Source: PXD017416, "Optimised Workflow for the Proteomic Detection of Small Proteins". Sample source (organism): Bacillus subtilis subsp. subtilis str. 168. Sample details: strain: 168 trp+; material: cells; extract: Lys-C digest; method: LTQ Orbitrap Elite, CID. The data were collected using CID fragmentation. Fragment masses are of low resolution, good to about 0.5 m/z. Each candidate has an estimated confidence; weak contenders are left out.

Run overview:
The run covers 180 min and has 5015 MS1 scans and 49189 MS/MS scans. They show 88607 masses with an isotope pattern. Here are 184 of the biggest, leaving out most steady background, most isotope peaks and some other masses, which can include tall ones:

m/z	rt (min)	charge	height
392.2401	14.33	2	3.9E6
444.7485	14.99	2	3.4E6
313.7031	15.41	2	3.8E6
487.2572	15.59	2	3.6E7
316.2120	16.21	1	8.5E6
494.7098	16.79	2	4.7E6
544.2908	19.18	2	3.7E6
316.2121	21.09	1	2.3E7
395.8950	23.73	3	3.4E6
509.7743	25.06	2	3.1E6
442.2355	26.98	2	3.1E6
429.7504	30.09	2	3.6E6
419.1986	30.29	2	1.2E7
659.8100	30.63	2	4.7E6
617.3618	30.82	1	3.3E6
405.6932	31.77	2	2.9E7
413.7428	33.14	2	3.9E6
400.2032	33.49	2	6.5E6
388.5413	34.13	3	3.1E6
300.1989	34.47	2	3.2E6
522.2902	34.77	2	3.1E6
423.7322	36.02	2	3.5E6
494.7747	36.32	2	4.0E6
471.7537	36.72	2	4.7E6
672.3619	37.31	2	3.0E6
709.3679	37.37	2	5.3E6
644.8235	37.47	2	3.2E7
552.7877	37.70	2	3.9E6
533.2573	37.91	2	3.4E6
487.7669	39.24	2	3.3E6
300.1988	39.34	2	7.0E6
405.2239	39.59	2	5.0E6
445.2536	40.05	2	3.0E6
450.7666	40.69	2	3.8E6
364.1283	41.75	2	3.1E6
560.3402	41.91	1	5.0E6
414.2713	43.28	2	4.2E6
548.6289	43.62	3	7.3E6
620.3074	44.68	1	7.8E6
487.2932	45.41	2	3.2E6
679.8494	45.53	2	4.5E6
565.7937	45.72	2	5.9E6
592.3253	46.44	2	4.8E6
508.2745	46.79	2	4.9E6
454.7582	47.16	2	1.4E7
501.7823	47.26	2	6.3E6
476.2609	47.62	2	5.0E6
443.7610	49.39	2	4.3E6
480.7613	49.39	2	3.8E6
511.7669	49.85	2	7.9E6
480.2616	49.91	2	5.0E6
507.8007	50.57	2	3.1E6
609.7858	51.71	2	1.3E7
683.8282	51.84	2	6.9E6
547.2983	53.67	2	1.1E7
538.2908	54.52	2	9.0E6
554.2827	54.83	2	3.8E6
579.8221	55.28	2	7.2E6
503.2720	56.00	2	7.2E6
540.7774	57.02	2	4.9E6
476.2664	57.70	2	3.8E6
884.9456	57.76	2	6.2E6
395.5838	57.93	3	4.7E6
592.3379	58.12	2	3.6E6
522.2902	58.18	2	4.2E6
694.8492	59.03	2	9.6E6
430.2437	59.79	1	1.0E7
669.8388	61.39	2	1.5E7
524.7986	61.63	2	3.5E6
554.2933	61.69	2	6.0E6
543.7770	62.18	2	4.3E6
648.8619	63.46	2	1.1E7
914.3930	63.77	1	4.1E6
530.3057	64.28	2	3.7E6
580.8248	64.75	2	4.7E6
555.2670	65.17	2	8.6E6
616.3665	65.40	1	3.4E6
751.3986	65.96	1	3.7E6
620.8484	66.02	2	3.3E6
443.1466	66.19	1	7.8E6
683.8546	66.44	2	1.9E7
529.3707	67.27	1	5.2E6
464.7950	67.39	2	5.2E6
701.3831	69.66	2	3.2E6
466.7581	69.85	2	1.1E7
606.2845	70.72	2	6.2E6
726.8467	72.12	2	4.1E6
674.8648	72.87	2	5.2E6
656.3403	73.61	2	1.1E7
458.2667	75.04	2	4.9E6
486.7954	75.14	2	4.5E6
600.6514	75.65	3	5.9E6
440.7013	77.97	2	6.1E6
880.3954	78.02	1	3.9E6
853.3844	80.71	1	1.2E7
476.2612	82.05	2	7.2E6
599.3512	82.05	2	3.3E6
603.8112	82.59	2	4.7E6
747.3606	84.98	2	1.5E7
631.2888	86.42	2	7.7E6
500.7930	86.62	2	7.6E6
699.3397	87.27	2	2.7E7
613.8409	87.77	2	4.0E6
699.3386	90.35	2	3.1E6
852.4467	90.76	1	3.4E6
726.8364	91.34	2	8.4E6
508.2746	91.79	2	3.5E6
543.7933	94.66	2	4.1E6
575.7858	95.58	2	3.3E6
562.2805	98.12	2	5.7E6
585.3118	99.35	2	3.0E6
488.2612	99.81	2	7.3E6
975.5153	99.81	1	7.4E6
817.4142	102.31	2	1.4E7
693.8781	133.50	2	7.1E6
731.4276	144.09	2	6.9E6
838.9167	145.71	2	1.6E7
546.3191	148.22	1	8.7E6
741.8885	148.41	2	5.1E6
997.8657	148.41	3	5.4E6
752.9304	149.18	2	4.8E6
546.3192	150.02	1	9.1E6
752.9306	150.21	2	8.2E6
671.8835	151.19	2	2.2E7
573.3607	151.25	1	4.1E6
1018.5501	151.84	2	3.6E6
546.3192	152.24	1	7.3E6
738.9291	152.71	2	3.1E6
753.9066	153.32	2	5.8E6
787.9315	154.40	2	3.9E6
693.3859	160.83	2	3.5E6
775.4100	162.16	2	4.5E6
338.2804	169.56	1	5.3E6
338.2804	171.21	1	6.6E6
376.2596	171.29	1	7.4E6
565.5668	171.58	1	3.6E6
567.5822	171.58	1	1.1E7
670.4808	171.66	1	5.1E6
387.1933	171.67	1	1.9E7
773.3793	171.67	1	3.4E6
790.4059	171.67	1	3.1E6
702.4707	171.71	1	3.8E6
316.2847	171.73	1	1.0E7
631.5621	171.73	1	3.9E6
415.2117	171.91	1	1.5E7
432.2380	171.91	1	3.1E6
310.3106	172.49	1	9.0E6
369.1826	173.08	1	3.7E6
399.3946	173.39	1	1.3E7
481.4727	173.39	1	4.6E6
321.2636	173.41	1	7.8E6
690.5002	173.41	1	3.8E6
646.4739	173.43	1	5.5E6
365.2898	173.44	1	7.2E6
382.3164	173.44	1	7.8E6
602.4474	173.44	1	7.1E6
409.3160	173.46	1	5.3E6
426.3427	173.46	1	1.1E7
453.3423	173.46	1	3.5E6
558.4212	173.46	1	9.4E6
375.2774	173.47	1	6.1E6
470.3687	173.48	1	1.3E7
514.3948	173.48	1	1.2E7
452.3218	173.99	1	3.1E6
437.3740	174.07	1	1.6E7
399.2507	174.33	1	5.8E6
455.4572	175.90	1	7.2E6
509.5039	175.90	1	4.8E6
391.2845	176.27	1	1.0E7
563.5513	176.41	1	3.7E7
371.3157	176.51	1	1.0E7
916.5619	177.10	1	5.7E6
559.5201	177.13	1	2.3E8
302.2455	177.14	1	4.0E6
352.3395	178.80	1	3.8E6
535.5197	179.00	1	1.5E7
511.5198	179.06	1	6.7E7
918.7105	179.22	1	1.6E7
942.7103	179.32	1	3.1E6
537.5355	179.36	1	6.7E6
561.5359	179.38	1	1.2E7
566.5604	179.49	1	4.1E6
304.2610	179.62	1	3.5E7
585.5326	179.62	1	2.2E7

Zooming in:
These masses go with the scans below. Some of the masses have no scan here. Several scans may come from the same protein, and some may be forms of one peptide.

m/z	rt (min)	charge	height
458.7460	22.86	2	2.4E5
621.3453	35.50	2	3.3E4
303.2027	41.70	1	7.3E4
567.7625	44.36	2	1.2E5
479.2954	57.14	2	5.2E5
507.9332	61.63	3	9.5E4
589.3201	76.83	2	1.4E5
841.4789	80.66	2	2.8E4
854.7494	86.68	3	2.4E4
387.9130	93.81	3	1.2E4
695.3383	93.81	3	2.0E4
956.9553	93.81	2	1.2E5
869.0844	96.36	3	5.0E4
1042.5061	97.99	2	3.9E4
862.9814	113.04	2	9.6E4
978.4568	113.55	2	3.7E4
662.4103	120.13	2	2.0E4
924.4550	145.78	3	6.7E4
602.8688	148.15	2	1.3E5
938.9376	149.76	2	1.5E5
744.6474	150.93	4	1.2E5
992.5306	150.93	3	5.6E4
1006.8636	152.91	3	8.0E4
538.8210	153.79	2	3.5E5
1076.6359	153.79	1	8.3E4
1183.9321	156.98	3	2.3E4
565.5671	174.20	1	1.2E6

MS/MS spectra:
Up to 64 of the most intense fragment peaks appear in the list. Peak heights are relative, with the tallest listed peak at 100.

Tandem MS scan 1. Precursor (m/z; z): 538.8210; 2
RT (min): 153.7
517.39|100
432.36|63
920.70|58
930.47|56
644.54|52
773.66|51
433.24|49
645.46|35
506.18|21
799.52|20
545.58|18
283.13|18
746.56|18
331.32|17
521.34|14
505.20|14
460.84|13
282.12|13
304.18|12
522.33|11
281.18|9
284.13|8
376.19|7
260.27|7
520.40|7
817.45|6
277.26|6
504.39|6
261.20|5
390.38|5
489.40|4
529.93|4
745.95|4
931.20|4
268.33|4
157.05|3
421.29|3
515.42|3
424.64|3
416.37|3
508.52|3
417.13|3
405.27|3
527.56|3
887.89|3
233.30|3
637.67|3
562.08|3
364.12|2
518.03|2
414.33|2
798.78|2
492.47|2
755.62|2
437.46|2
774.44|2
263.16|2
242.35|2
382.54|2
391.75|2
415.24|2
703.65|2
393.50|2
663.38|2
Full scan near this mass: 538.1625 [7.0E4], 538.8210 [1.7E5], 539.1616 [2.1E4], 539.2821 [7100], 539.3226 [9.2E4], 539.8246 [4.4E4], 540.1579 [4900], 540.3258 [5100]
Annotated peaks: y2 +LK 260.27, y3 +A 331.32, y4 +T 432.36, y5 +I 545.58, y6 +V 644.54, y7 +E 773.66, y8 +F 920.70, y8^2+ 460.84, b1 +(carb)-L 157.05, b2 +F 304.18, b6 746.56, b7 +A 817.45, b8 +L 930.47, y4-18 414.33, y5-18 527.56, y7-18 755.62, b7-18 799.52, a3 405.27, a4 504.39, precursor-18^2+ 529.93
Match: (carb)-LFEVITALK
Probability: 90%

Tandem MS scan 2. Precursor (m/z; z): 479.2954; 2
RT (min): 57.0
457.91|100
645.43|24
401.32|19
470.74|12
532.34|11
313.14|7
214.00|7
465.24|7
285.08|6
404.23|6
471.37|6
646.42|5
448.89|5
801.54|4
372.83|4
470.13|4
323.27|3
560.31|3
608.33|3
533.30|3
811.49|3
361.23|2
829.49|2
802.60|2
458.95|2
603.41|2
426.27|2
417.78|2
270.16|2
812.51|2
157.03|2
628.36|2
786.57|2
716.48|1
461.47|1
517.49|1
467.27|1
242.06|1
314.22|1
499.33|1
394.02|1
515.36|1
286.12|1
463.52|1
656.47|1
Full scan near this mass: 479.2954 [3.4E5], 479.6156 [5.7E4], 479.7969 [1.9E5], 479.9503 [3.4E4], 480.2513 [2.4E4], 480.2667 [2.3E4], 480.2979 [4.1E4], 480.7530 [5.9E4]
Annotated peaks: y3 +TRK 404.23, y4 +Q 532.34, y5 +L 645.43, y5^2+ 323.27, y6^2+ +V 372.83, y7 +G 801.54, y7^2+ 401.32, b2 +(carb)-LG 214.00, b3 +V 313.14, b7 811.49, y4 13C 533.30, y5 13C 646.42, y7 13C 802.60, b7 13C 812.51
Match: (carb)-LGVLQTRK
Probability: 85%

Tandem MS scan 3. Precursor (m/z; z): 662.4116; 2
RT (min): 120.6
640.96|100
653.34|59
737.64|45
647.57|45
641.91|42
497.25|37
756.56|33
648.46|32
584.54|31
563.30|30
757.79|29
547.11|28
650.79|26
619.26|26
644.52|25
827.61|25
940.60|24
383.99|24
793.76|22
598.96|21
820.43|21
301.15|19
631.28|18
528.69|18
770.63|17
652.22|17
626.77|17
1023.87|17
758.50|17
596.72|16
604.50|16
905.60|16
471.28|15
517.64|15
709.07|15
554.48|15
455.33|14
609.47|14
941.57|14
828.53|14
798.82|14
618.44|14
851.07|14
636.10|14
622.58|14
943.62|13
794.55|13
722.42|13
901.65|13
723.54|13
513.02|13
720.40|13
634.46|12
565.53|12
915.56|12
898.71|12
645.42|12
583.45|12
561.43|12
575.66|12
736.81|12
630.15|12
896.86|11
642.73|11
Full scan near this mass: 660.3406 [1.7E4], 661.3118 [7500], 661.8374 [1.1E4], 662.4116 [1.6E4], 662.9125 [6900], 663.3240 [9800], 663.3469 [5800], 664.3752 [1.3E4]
Annotated peaks: y3 +GPK 301.15, y5 +GI 471.28, y6 +I 584.54, y7 +W 770.63, b5 554.48, b9 1023.87, precursor-18^2+ 653.34
Match: VVIAK(carb)WIGIGPK
Probability: 80%
Lower-ranked matches: (carb)-VVIAKWIGIGPK (5%)

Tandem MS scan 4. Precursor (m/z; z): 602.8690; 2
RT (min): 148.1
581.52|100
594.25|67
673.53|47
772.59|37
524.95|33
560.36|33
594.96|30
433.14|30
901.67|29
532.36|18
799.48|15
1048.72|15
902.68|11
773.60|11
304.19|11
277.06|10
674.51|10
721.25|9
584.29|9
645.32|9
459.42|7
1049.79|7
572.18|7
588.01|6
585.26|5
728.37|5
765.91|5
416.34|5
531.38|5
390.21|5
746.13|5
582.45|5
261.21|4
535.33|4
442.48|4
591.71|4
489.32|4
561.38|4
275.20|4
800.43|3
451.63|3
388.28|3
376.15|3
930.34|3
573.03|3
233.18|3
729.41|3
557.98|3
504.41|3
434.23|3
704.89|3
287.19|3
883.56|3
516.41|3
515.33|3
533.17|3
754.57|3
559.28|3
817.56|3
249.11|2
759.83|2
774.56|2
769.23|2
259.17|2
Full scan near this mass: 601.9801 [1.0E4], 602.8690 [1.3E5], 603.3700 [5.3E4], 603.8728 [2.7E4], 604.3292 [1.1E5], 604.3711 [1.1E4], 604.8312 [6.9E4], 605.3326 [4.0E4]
Against scan 1, the neutral mass is about 128.10 Da heavier. The peaks in common include scan 1's b2 and b7. Moved by the same mass: that scan's y2 to 388.28 (y3 here), y3 to 459.42 (y4 here), y4 to 560.36 (y5 here), y5 to 673.53 (y6 here), y6 to 772.59 (y7 here).
Annotated peaks: y2 +KK 275.20, y3 +L 388.28, y4 +A 459.42, y5 +T 560.36, y6 +I 673.53, y7 +V 772.59, y8 +E 901.67, y9 +F 1048.72, y9^2+ 524.95, b2 +(carb)-LF 304.19, b3 +E 433.14, b4 +V 532.36, b5 +I 645.32, b7 +TA 817.56, y7-18 754.57, y8-18 883.56, b6-18 728.37, b7-18 799.48, a4 504.41, precursor-18^2+ 594.25, b3 13C 434.23, b4 13C 533.17, y5 13C 561.38, y6 13C 674.51, b6-18 13C 729.41, y7 13C 773.60, b7-18 13C 800.43, y8 13C 902.68, y9 13C 1049.79
Match: (carb)-LFEVITALKK
Probability: 85%

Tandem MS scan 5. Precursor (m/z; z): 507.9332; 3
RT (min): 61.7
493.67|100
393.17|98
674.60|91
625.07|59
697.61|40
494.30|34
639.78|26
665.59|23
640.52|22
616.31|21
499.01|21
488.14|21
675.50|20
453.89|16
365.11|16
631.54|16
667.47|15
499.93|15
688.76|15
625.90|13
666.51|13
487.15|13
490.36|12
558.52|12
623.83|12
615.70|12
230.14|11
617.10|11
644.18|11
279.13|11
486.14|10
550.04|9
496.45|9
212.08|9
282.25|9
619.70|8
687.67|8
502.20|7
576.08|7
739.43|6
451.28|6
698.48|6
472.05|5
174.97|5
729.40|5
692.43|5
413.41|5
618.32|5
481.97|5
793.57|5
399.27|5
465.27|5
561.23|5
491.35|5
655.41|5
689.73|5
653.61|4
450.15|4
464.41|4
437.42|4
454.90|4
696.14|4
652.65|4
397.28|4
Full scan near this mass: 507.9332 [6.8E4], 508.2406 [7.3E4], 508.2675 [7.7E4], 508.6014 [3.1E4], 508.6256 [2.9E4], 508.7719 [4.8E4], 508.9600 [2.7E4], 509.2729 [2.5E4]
Annotated peaks: y4^2+ 282.25, y5 +E 692.43, y6 +T 793.57, y6^2+ 397.28, y7^2+ +L 453.89, y10^2+ +GRE 625.07, y11^2+ +V 674.60, b1 +(carb)-M 174.97, b4 +VGR 487.15, b5 +E 616.31, b6 +L 729.40, b6^2+ 365.11, b9^2+ +TER 558.52, b10^2+ +Y 639.78, b11^2+ +P 688.76
Match: (carb)-MVGRELTERYPK
Probability: 85%

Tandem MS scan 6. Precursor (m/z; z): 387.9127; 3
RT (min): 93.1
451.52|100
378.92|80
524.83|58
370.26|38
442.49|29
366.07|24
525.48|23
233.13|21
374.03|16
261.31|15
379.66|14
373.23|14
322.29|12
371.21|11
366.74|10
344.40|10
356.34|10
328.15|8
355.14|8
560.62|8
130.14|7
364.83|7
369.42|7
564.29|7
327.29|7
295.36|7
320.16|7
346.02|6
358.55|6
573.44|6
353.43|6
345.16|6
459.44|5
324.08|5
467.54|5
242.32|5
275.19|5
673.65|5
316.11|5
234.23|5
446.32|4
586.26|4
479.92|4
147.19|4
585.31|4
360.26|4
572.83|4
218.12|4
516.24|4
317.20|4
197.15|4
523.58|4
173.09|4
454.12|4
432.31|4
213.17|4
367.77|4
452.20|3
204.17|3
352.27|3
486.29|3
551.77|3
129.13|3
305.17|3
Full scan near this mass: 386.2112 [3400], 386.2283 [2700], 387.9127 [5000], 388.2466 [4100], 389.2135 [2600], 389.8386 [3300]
Compared with scan 4, this peptide measures about 43.01 Da lighter. The peaks in common include scan 4's y2, y4 and y9^2+. Shifted by that mass: scan 4's b2 to 261.31.
Annotated peaks: y1 +K 147.19, y2 +K 275.19, y4 +AL 459.44, y8^2+ 451.52, y9^2+ +F 524.83, b2 +LF 261.31, y3-18 370.26, b7-18^2+ 378.92, a2 233.13, y8-18^2+ or y4-17 442.49, y3-18 13C 371.21
Match: LFEVITALKK
Probability: 99%

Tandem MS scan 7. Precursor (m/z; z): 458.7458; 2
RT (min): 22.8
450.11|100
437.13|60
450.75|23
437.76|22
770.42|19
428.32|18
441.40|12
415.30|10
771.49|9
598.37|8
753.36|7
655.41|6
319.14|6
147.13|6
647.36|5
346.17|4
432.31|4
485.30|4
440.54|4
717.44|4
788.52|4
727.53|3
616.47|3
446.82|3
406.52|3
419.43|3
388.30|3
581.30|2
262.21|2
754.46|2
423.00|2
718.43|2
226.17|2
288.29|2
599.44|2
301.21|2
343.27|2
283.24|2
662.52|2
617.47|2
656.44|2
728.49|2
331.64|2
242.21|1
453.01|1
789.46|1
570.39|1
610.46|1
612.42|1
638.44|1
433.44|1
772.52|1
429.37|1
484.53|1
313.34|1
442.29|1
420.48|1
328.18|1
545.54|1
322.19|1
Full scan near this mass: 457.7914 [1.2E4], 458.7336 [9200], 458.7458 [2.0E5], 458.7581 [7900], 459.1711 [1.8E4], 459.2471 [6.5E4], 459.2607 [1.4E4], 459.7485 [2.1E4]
Annotated peaks: y1 +K 147.13, y2 +D 262.21, y3 +G 319.14, y4 +L 432.31, y6 +PS 616.47, y7 +T 717.44, b4 485.30, b6 +LG 655.41, b7 +D 770.42, y4-17 415.30, b5-17 581.30, b7-17 753.36, precursor-18^2+ 450.11, y4 13C 433.44, b6 13C 656.44, y7 13C 718.43, b7-17 13C 754.46, b7 13C 771.49
Match: (carb)-RTPSLGDK
Probability: 85%

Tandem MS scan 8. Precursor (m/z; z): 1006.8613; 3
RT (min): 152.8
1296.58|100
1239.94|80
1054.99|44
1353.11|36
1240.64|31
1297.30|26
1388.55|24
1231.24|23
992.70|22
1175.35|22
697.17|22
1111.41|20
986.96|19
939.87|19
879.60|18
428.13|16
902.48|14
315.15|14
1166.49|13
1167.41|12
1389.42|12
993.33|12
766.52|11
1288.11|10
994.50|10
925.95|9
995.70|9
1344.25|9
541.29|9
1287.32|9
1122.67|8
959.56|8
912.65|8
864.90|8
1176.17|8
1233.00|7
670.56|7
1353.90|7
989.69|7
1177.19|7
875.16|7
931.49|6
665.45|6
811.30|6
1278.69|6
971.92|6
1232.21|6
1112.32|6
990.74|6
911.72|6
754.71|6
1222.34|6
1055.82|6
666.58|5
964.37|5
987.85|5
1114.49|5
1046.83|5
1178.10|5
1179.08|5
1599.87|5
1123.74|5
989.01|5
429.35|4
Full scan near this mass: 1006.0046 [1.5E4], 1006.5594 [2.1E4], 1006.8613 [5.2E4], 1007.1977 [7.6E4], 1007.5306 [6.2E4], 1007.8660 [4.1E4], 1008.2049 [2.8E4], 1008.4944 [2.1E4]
Annotated peaks: y6 665.45, y7 +T 766.52, y8 +L 879.60, y12^2+ 697.17, y13^2+ +D 754.71, y14^2+ +L 811.30, y15^2+ +Q 875.16, y16^2+ +E 939.87, y18^2+ +TE 1054.99, y19^2+ +L 1111.41, y20^2+ +Q 1175.35, y21^2+ +E 1239.94, y22^2+ +L 1296.58, y23^2+ +I 1353.11, y23^3+ 902.48, y24^2+ +A 1388.55, y24^3+ 925.95, b3 +(carb)-TVA 315.15, b4 +I 428.13, b5 +L 541.29, b6 +E 670.56, b8 +QL 911.72, y22-18^2+ 1287.32, y20-18^2+ or y20-17^2+ 1166.49
Match: (carb)-TVAILEQLTEEQLDREIDLTSAFGRK
Probability: 90%

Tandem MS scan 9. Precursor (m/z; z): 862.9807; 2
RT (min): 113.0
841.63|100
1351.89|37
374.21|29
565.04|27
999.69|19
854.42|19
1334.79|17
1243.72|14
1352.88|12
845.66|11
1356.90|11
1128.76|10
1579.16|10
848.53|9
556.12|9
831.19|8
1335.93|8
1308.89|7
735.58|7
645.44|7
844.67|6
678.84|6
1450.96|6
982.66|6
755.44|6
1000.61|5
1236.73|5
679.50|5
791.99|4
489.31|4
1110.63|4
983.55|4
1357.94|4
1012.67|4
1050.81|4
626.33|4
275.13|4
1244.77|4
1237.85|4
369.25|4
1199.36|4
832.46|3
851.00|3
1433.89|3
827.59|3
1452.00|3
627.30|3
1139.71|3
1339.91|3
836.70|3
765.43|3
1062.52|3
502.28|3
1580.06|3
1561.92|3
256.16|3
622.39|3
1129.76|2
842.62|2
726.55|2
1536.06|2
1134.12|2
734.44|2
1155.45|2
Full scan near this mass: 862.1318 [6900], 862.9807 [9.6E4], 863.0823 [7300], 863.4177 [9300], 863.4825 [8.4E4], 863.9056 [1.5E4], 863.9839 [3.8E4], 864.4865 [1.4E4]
Annotated peaks: y4 374.21, y5 +D 489.31, y7 +GV 645.44, y10 +PTR 999.69, y11 +E 1128.76, y11^2+ 565.04, y12 +D 1243.72, y13 +L 1356.90, y14^2+ +I 735.58, b2 +(carb)-VL 256.16, b3 +I 369.25, b6 +LDE 726.55, b11 1236.73, b12 +D 1351.89, b13 +V 1450.96, b15 +GA 1579.16, y10-17 982.66, y11-18 1110.63, y11-18^2+ 556.12, y13-17 1339.91, b12-17 1334.79, b13-17 1433.89, b15-17 1561.92, precursor-18^2+ 854.42, y10-17 13C 983.55, y10 13C 1000.61, y11 13C 1129.76, b11 13C 1237.85, y12 13C 1244.77, b12-17 13C 1335.93, b12 13C 1352.88, y13 13C 1357.94, b15 13C 1580.06
Match: (carb)-VLILDEPTRGVDVGAK
Probability: 90%

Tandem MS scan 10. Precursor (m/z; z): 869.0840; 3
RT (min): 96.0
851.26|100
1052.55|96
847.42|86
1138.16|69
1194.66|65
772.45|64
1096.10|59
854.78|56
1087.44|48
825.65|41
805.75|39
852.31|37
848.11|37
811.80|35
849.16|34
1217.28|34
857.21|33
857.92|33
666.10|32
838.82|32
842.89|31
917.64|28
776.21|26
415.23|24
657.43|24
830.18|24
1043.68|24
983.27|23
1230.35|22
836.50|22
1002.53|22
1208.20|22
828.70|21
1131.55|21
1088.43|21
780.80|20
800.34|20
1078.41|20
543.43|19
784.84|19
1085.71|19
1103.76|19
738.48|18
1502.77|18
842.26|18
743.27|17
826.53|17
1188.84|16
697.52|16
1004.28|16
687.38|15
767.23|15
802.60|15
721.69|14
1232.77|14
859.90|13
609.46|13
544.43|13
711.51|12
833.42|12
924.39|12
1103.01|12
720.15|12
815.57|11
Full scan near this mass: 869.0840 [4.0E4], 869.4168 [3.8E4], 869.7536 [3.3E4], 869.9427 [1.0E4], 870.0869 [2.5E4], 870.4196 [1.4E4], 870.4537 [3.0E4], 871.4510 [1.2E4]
Annotated peaks: y6 657.43, y7 +D 772.45, y9 +ET 1002.53, y10 +T 1103.76, y11 +E 1232.77, y17^2+ 1004.28, y18^2+ +P 1052.55, y19^2+ +S 1096.10, y20^2+ +A 1131.55, y21^2+ +N 1188.84, y22^2+ +G 1217.28, y22^3+ 811.80, b4 415.23, b12^2+ 687.38, b13 +E 1502.77, b14^2+ +T 802.60, b16^2+ +ET 917.64, b20^2+ 1138.16, b21^2+ +L 1194.66, b22^2+ +A 1230.35, y18-18^2+ 1043.68, y22-18^2+ 1208.20
Match: (carb)-EGNASPFQNKQEETETDLNVLAK
Probability: 70%

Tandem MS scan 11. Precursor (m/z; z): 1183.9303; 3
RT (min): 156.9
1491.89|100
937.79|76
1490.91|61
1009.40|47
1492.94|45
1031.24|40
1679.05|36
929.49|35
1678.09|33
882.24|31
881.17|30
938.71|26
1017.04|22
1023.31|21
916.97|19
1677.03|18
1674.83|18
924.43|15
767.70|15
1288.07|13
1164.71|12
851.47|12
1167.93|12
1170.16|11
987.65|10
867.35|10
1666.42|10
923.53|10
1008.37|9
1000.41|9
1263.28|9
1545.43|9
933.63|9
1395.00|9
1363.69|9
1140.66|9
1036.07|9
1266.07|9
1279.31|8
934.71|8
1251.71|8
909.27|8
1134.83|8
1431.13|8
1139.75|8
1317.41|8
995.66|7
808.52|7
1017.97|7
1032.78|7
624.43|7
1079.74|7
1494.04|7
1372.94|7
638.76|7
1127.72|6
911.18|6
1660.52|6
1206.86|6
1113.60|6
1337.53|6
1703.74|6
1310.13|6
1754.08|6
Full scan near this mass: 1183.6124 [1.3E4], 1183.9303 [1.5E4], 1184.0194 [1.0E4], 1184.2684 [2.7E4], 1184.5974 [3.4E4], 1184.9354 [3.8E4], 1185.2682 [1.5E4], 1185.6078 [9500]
Annotated peaks: y8 933.63, y9 +V 1032.78, y13 1490.91, y14 +W 1677.03, b7 808.52, b10 +AFI 1139.75, b11^2+ +H 638.76, b13^2+ +QE 767.70, b15^2+ +LN 881.17, b16^2+ +I 937.79, b9-18 1008.37, b19-18^2+ 1134.83, a8 851.47, y17^2+ or b9-17 1009.40
Match: (carb)-EAEQHGIAFIHQELNIWPEMTVLENLFIGK
Probability: 25%

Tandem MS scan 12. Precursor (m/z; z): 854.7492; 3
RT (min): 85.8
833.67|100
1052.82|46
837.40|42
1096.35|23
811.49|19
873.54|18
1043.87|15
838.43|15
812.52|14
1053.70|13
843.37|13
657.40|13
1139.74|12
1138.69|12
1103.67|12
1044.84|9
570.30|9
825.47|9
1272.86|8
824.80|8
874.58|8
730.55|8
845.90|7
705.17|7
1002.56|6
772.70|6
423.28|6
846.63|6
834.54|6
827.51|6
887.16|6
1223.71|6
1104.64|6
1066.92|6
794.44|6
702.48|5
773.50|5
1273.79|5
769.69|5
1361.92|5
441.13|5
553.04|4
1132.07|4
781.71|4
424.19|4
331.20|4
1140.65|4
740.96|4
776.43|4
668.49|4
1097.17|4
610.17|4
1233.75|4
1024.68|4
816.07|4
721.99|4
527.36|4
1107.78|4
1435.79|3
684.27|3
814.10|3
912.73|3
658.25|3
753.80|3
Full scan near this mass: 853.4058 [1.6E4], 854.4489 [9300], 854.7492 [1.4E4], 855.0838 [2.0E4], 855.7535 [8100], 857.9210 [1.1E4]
Annotated peaks: y3 +LAK 331.20, y6 +LNV 657.40, y8 +TD 873.54, y9 +E 1002.56, y10 +T 1103.67, y18^2+ 1052.82, y19^2+ +S 1096.35, b13^2+ 730.55, b19^2+ 1066.92, y5-17 527.36, b5-18 441.13, y18-18^2+ or y18-17^2+ 1043.87, y6 13C 658.25, y8 13C 874.58, y10 13C 1104.64
Match: EGNASPFQNKQEETETDLNVLAK
Probability: 90%

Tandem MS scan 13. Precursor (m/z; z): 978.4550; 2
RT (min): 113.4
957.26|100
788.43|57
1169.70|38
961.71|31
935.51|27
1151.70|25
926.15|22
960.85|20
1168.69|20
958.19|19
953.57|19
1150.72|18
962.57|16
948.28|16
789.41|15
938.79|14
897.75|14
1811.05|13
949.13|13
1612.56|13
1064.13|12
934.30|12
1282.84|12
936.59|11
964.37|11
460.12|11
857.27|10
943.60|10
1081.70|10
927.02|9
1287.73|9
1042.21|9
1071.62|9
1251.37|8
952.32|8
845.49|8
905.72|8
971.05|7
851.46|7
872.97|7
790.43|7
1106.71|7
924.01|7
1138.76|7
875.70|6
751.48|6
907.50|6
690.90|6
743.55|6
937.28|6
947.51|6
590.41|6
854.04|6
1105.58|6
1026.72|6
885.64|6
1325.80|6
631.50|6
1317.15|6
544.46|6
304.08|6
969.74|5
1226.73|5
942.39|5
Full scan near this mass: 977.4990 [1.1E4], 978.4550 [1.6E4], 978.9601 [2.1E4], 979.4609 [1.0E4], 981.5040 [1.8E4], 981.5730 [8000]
Annotated peaks: y7 851.46, y8 +T 952.32, y9 +E 1081.70, y10 +S 1168.69, b4 460.12, b7 +TNI 788.43, b10 +SET 1105.58, y8-18 934.30, y8-17 935.51, b8-18 or y15^2+ 857.27, b7 13C 789.41, y8-17 13C 936.59
Match: (carb)-TVDTTNISETDFDEVVK
Probability: 40%

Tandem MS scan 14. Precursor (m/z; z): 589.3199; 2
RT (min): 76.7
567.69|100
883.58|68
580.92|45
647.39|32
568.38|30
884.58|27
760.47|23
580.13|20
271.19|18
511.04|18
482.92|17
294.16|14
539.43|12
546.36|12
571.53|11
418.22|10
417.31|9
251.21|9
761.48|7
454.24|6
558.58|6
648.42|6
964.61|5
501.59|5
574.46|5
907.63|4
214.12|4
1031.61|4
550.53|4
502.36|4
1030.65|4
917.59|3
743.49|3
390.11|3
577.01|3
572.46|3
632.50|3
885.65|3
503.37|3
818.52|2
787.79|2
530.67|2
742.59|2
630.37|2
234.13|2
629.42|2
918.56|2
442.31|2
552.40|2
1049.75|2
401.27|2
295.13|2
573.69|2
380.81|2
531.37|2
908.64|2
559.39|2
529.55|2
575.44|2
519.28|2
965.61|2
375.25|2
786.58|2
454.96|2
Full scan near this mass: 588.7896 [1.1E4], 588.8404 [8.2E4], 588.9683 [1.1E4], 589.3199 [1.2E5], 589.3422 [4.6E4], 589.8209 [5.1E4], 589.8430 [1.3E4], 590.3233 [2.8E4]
Annotated peaks: y3 +NRK 417.31, y4 +E 546.36, y5 +T 647.39, y6 +I 760.47, y7 +F 907.63, y8 +G 964.61, y8^2+ 482.92, y9^2+ +L 539.43, b2 +(carb)-GL 214.12, b3 +G 271.19, b4 +F 418.22, b5 +I 531.37, b6 +T 632.50, b9 +ENR 1031.61, y5-18 629.42, y5-17 630.37, y6-18 742.59, precursor-18^2+ 580.13, y5 13C 648.42, y7 13C 908.64, y8 13C 965.61
Match: (carb)-GLGFITENRK
Probability: 90%

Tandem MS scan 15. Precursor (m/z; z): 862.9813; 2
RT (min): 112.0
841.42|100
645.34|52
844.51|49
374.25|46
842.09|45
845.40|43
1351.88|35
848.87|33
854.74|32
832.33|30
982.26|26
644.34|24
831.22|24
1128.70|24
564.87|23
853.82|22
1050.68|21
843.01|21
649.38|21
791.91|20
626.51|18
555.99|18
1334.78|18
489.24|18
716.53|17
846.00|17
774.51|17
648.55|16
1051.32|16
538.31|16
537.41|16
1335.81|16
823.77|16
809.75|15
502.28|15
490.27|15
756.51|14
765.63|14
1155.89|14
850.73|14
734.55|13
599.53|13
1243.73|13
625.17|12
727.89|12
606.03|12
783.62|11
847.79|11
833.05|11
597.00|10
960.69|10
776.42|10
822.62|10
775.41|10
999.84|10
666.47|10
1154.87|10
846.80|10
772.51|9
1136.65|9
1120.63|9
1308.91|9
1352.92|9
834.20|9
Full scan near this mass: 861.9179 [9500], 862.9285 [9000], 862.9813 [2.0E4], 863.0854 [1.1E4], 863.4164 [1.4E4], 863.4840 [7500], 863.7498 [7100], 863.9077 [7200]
Same precursor as scan 9. Recurring here: scan 9's b12, y4, y5, y7, y11, y11^2+ and y12.
Annotated peaks: y4 374.25, y5 +D 489.24, y7 +GV 645.34, y11 1128.70, y11^2+ 564.87, y12 +D 1243.73, y15^2+ +LIL 791.91, b12 1351.88, b10-17 1120.63, b12-17 1334.78, b12-17 13C 1335.81, b12 13C 1352.92
Match: (carb)-VLILDEPTRGVDVGAK
Probability: 85%

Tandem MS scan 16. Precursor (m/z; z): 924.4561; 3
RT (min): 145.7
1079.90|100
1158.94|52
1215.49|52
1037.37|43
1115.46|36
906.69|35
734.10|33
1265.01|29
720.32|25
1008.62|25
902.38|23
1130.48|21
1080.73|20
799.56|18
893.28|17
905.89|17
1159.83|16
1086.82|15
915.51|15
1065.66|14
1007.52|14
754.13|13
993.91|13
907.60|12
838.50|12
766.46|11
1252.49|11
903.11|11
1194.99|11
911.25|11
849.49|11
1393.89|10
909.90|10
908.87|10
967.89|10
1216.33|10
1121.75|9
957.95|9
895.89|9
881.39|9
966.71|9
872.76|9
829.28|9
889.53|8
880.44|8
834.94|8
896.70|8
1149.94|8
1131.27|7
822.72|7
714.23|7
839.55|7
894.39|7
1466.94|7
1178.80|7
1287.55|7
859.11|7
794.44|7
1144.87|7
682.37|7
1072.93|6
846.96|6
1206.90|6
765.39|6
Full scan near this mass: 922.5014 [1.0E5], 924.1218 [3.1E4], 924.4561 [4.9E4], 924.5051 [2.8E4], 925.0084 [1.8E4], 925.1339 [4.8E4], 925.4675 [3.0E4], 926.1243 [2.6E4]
Annotated peaks: y15^2+ 734.10, y19^2+ 993.91, y20^2+ +S 1037.37, y22^2+ +GV 1115.46, y23^2+ +S 1158.94, y24^2+ +L 1215.49, y25^2+ +V 1265.01, b15^2+ 794.44, b9-17 915.51, b12-17 1287.55, b16-18^2+ 834.94
Match: NQVLSGVSFQLMPGEVHALMGEN(deam)GAGK
Probability: 80%
Lower-ranked matches: NQVLSGVSFQ(deam)LMPGEVHALMGENGAGK (5%)

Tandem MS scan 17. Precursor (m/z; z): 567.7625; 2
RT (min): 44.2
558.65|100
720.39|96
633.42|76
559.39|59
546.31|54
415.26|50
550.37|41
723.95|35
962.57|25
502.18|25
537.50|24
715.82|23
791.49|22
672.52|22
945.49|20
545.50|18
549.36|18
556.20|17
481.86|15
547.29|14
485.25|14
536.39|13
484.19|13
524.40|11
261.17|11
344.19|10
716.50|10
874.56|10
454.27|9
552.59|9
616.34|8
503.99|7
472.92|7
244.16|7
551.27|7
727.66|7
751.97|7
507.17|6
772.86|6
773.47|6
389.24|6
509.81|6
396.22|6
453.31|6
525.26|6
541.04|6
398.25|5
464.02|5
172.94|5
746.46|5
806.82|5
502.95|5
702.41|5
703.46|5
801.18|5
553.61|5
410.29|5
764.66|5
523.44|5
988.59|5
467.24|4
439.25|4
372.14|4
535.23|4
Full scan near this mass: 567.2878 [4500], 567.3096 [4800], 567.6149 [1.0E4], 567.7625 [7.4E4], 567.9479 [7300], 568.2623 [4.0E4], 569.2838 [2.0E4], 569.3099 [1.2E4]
Annotated peaks: y2 +NK 261.17, y3 +Q 389.24, y4 +F 536.39, y5 +P 633.42, y6 +S 720.39, y7 +A 791.49, y8^2+ +N 453.31, y9 +G 962.57, y9^2+ 481.86, b3 +(carb)-EGN 344.19, b4 +A 415.26, b5 +S 502.18, b7 +PF 746.46, b8 +Q 874.56, b9 +N 988.59, y2-17 244.16, y5-17 616.34, y6-18 702.41, y7-18 773.47, y9-17 945.49, b4-17 398.25, b5-18 484.19, b5-17 485.25, precursor-18^2+ 558.65
Match: (carb)-EGNASPFQNK
Probability: 90%

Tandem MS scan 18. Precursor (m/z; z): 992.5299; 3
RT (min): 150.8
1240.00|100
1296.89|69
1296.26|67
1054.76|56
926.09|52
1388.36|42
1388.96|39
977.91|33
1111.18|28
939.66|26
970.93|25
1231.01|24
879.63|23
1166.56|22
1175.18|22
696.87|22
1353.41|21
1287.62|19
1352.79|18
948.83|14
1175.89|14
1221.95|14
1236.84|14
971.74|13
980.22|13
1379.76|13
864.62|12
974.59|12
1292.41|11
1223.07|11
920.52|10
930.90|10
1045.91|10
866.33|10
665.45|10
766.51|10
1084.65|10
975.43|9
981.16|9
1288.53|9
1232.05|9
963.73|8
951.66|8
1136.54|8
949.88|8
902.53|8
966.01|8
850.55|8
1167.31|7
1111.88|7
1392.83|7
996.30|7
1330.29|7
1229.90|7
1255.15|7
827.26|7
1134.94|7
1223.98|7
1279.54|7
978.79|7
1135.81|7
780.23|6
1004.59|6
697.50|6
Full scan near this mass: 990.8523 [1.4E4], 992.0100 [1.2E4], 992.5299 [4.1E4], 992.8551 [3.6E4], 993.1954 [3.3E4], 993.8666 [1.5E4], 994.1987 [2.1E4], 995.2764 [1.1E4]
Compared with scan 8, this peptide measures about 42.99 Da lighter. Recurring here: that scan's y16^2+, y18^2+, y19^2+, y20^2+, y21^2+, y22^2+, y23^2+ and y24^2+.
Annotated peaks: y6 665.45, y7 +T 766.51, y8 +L 879.63, y11 +EID 1236.84, y12 +R 1392.83, y12^2+ 696.87, y16^2+ 939.66, y18^2+ +TE 1054.76, y19^2+ +L 1111.18, y20^2+ +Q 1175.18, y21^2+ +E 1240.00, y22^2+ +L 1296.26, y22^3+ 864.62, y23^2+ +I 1352.79, y24^2+ +A 1388.36, b8-18 850.55, y24^3+ or b16-18^2+ 926.09
Match: TVAILEQLTEEQLDREIDLTSAFGRK
Probability: 99%

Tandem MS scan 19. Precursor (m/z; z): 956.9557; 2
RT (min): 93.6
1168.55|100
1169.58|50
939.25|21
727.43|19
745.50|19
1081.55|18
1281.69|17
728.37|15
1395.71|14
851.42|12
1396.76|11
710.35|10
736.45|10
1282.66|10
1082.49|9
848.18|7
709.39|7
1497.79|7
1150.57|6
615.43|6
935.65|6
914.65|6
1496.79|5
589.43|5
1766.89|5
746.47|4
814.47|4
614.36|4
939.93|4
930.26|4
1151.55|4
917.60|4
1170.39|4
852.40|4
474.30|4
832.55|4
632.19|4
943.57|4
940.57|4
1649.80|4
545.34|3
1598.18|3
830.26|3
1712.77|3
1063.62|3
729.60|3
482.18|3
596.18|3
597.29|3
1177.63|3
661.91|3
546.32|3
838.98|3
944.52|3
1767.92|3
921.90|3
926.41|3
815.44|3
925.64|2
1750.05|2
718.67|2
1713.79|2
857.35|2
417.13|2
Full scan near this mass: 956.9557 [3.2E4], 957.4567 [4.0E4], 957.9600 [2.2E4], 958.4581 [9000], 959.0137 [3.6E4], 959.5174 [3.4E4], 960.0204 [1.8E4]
Annotated peaks: y4 474.30, y5 +D 589.43, y6 +F 736.45, y7 +D 851.42, y9 +ET 1081.55, y10 +S 1168.55, y11 +I 1281.69, y12 +N 1395.71, y13 +T 1496.79, y15 +DT 1712.77, b4 417.13, b7 +TNI 745.50, b8 +S 832.55, b11 +ETD 1177.63, b16 1766.89, y9-18 1063.62, y10-18 1150.57, b6-18 614.36, b6-17 615.43, b7-18 727.43, b8-18 814.47, b9-18 943.57, b15-18 1649.80, b7 13C 746.47, y7 13C 852.40, y9 13C 1082.49, y10 13C 1169.58, y11 13C 1282.66, y12 13C 1396.76, y15 13C 1713.79, b16 13C 1767.92
Match: TVDTTNISETDFDEVVK
Probability: 99%

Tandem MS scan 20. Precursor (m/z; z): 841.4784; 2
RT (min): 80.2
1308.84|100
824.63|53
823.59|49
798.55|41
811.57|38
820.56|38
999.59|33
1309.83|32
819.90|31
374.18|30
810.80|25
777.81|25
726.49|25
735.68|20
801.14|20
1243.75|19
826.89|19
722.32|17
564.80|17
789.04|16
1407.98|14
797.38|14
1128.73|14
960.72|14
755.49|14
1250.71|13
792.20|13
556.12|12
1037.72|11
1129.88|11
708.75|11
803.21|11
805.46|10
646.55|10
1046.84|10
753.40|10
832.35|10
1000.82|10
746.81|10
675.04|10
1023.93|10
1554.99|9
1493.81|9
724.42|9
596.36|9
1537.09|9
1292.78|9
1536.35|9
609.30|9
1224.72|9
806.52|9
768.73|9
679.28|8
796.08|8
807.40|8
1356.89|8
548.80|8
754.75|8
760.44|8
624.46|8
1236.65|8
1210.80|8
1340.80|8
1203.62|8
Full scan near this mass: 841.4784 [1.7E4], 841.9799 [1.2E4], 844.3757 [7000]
Compared with scan 9, the neutral mass is about 43.00 Da lighter. The peaks in common include that scan's y4, y10, y11, y12, y13 and y14^2+. Moved by the same mass: scan 9's b12 to 1308.84, b13 to 1407.98.
Annotated peaks: y4 374.18, y10 999.59, y11 +E 1128.73, y12 +D 1243.75, y13 +L 1356.89, y13^2+ 679.28, y14^2+ +I 735.68, y15^2+ +L 792.20, b9 1037.72, b12 +GVD 1308.84, b13 +V 1407.98, b15^2+ +GA 768.73, y11 13C 1129.88, b12 13C 1309.83
Match: VLILDEPTRGVDVGAK
Probability: 99%

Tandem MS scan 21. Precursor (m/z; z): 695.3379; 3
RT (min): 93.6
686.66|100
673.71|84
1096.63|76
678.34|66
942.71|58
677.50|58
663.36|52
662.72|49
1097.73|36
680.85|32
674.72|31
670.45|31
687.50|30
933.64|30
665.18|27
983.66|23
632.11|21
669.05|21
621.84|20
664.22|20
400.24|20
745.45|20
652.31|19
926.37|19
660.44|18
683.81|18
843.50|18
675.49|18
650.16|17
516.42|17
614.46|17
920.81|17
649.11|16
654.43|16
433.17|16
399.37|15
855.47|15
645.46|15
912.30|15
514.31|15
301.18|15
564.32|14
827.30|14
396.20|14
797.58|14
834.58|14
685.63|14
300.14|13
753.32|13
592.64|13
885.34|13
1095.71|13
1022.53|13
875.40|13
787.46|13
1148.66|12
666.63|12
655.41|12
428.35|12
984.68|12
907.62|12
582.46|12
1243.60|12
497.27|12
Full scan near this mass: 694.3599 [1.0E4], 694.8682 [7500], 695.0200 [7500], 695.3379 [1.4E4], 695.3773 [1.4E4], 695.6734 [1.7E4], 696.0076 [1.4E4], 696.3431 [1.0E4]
Relative to scan 19, this peptide measures about 171.10 Da heavier. The peaks in common include that scan's b7. Moved by the same mass: scan 19's y4 to 645.46 (y5 here), y6 to 907.62 (y7 here), y7 to 1022.53 (y8 here).
Annotated peaks: y4 516.42, y5 +E 645.46, y7 +FD 907.62, y8 +D 1022.53, y11^2+ +SET 670.45, y15^2+ 885.34, y16^2+ +D 942.71, b6 632.11, b7 +I 745.45, b12^2+ 662.72, y2-18 300.14, y2-17 301.18, y3-18 or b4-18 399.37, y14^2+ or b15^2+ 834.58
Match: TVDTTNISETDFDEVVK(carb)K
Probability: 75%
Lower-ranked matches: TVDTTNISETDFDEVVKK(carb) (5%)

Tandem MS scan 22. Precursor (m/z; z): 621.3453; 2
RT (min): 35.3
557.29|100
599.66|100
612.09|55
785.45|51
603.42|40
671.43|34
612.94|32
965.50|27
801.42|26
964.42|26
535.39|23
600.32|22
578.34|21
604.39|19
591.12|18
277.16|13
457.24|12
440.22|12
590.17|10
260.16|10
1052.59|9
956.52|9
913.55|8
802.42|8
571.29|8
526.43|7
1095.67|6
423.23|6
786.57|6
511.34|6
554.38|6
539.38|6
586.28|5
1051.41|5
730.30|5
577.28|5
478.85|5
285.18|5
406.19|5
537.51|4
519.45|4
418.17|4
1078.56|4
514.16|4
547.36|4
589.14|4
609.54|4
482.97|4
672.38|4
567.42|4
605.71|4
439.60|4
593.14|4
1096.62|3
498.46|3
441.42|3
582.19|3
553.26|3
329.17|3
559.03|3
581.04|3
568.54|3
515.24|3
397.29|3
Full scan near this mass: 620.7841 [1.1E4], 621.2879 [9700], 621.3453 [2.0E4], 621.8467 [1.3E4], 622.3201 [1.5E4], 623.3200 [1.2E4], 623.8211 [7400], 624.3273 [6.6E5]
Annotated peaks: y6 671.43, y7 +N 785.45, y8 +K(carb) 956.52, y8^2+ 478.85, y9^2+ +I 535.39, b4 457.24, b5 +N 571.29, b10 1095.67, y5-17 557.29, y9-17 1052.59, b4-17 440.22, b5-18 553.26, b5-17 554.38, b10-17 1078.56, precursor-18^2+ 612.09, y6 13C 672.38, y7 13C 786.57, b10 13C 1096.62
Match: TAIK(carb)NPQEAVK
Probability: 80%

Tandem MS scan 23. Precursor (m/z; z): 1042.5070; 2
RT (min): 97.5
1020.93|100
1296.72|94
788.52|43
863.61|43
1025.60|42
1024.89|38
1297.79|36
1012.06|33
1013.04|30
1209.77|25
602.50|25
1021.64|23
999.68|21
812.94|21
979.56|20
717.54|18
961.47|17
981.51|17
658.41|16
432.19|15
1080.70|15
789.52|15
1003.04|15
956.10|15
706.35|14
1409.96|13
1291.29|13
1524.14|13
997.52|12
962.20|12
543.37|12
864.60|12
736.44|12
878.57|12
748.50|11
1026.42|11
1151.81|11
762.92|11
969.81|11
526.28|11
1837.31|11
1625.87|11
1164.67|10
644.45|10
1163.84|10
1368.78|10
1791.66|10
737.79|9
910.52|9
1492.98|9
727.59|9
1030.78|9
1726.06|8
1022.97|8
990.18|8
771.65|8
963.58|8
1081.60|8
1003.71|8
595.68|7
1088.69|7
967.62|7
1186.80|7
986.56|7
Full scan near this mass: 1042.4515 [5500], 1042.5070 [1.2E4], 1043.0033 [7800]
Annotated peaks: y5 602.50, y6 +D 717.54, y7 +F 864.60, y8 +D 979.56, y9 +T 1080.70, y10 +E 1209.77, y11 +S 1296.72, y12 +I 1409.96, y14^2+ +TN 812.94, y15 +T 1726.06, y15^2+ 863.61, b7 788.52, b17^2+ 969.81, b5-18 543.37, b6-17 658.41, b9-18 986.56, b10-17 1088.69, b7 13C 789.52, y9 13C 1081.60, y11 13C 1297.79
Match: (carb)-TVDTTNISETDFDEVVKK
Probability: 75%

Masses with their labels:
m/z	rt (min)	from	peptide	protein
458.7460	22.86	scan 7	(carb)-RTPSLGDK	rbsA
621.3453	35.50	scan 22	TAIK(carb)NPQEAVK (uncertain)	rbsA, if the peptide is right
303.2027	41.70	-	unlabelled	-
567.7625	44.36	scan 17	(carb)-EGNASPFQNK	yjoA
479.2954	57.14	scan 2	(carb)-LGVLQTRK	rbsA
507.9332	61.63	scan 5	(carb)-MVGRELTERYPK	rbsA
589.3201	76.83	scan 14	(carb)-GLGFITENRK	rbsA
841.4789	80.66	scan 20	VLILDEPTRGVDVGAK	rbsA
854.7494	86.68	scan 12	EGNASPFQNKQEETETDLNVLAK	yjoA
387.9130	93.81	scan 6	LFEVITALKK	rbsA
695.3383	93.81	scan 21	TVDTTNISETDFDEVVK(carb)K (uncertain)	rbsA, if the peptide is right
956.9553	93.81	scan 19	TVDTTNISETDFDEVVK	rbsA
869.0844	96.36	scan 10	(carb)-EGNASPFQNKQEETETDLNVLAK (uncertain)	yjoA, if the peptide is right
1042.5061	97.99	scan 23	(carb)-TVDTTNISETDFDEVVKK (uncertain)	rbsA, if the peptide is right
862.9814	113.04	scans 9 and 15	(carb)-VLILDEPTRGVDVGAK	rbsA
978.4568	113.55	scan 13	(carb)-TVDTTNISETDFDEVVK (only a guess)	rbsA, if the peptide is right
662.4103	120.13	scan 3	VVIAK(carb)WIGIGPK (site uncertain)	rbsA
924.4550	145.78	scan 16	NQVLSGVSFQLMPGEVHALMGEN(deam)GAGK (site uncertain)	rbsA
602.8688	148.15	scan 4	(carb)-LFEVITALKK	rbsA
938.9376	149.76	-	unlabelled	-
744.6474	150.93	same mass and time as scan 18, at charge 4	TVAILEQLTEEQLDREIDLTSAFGRK	yjoA
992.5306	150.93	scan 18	TVAILEQLTEEQLDREIDLTSAFGRK	yjoA
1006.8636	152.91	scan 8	(carb)-TVAILEQLTEEQLDREIDLTSAFGRK	yjoA
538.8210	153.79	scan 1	(carb)-LFEVITALK	rbsA
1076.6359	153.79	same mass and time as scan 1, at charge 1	(carb)-LFEVITALK	rbsA
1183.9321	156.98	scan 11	(carb)-EAEQHGIAFIHQELNIWPEMTVLENLFIGK (only a guess)	rbsA, if the peptide is right
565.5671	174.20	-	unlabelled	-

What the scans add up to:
- Scans 1, 2, 3, 4, 5, 6, 7, 9, 14, 15, 16, 19 and 20: 10 peptides of Ribose import ATP-binding protein RbsA (rbsA, P36947). These scans cover residues 15-41, 108-115, 178-187, 217-233, 235-254, 327-336 and 402-429 of its 493 residues. Scans 11, 13, 21, 22 and 23 may belong here too.
- Scans 8, 12, 17 and 18: 3 peptides of Uncharacterized protein YjoA (yjoA, O34334). These scans cover residues 61-83 and 89-114 of its 154 residues. Scan 10 may belong here too.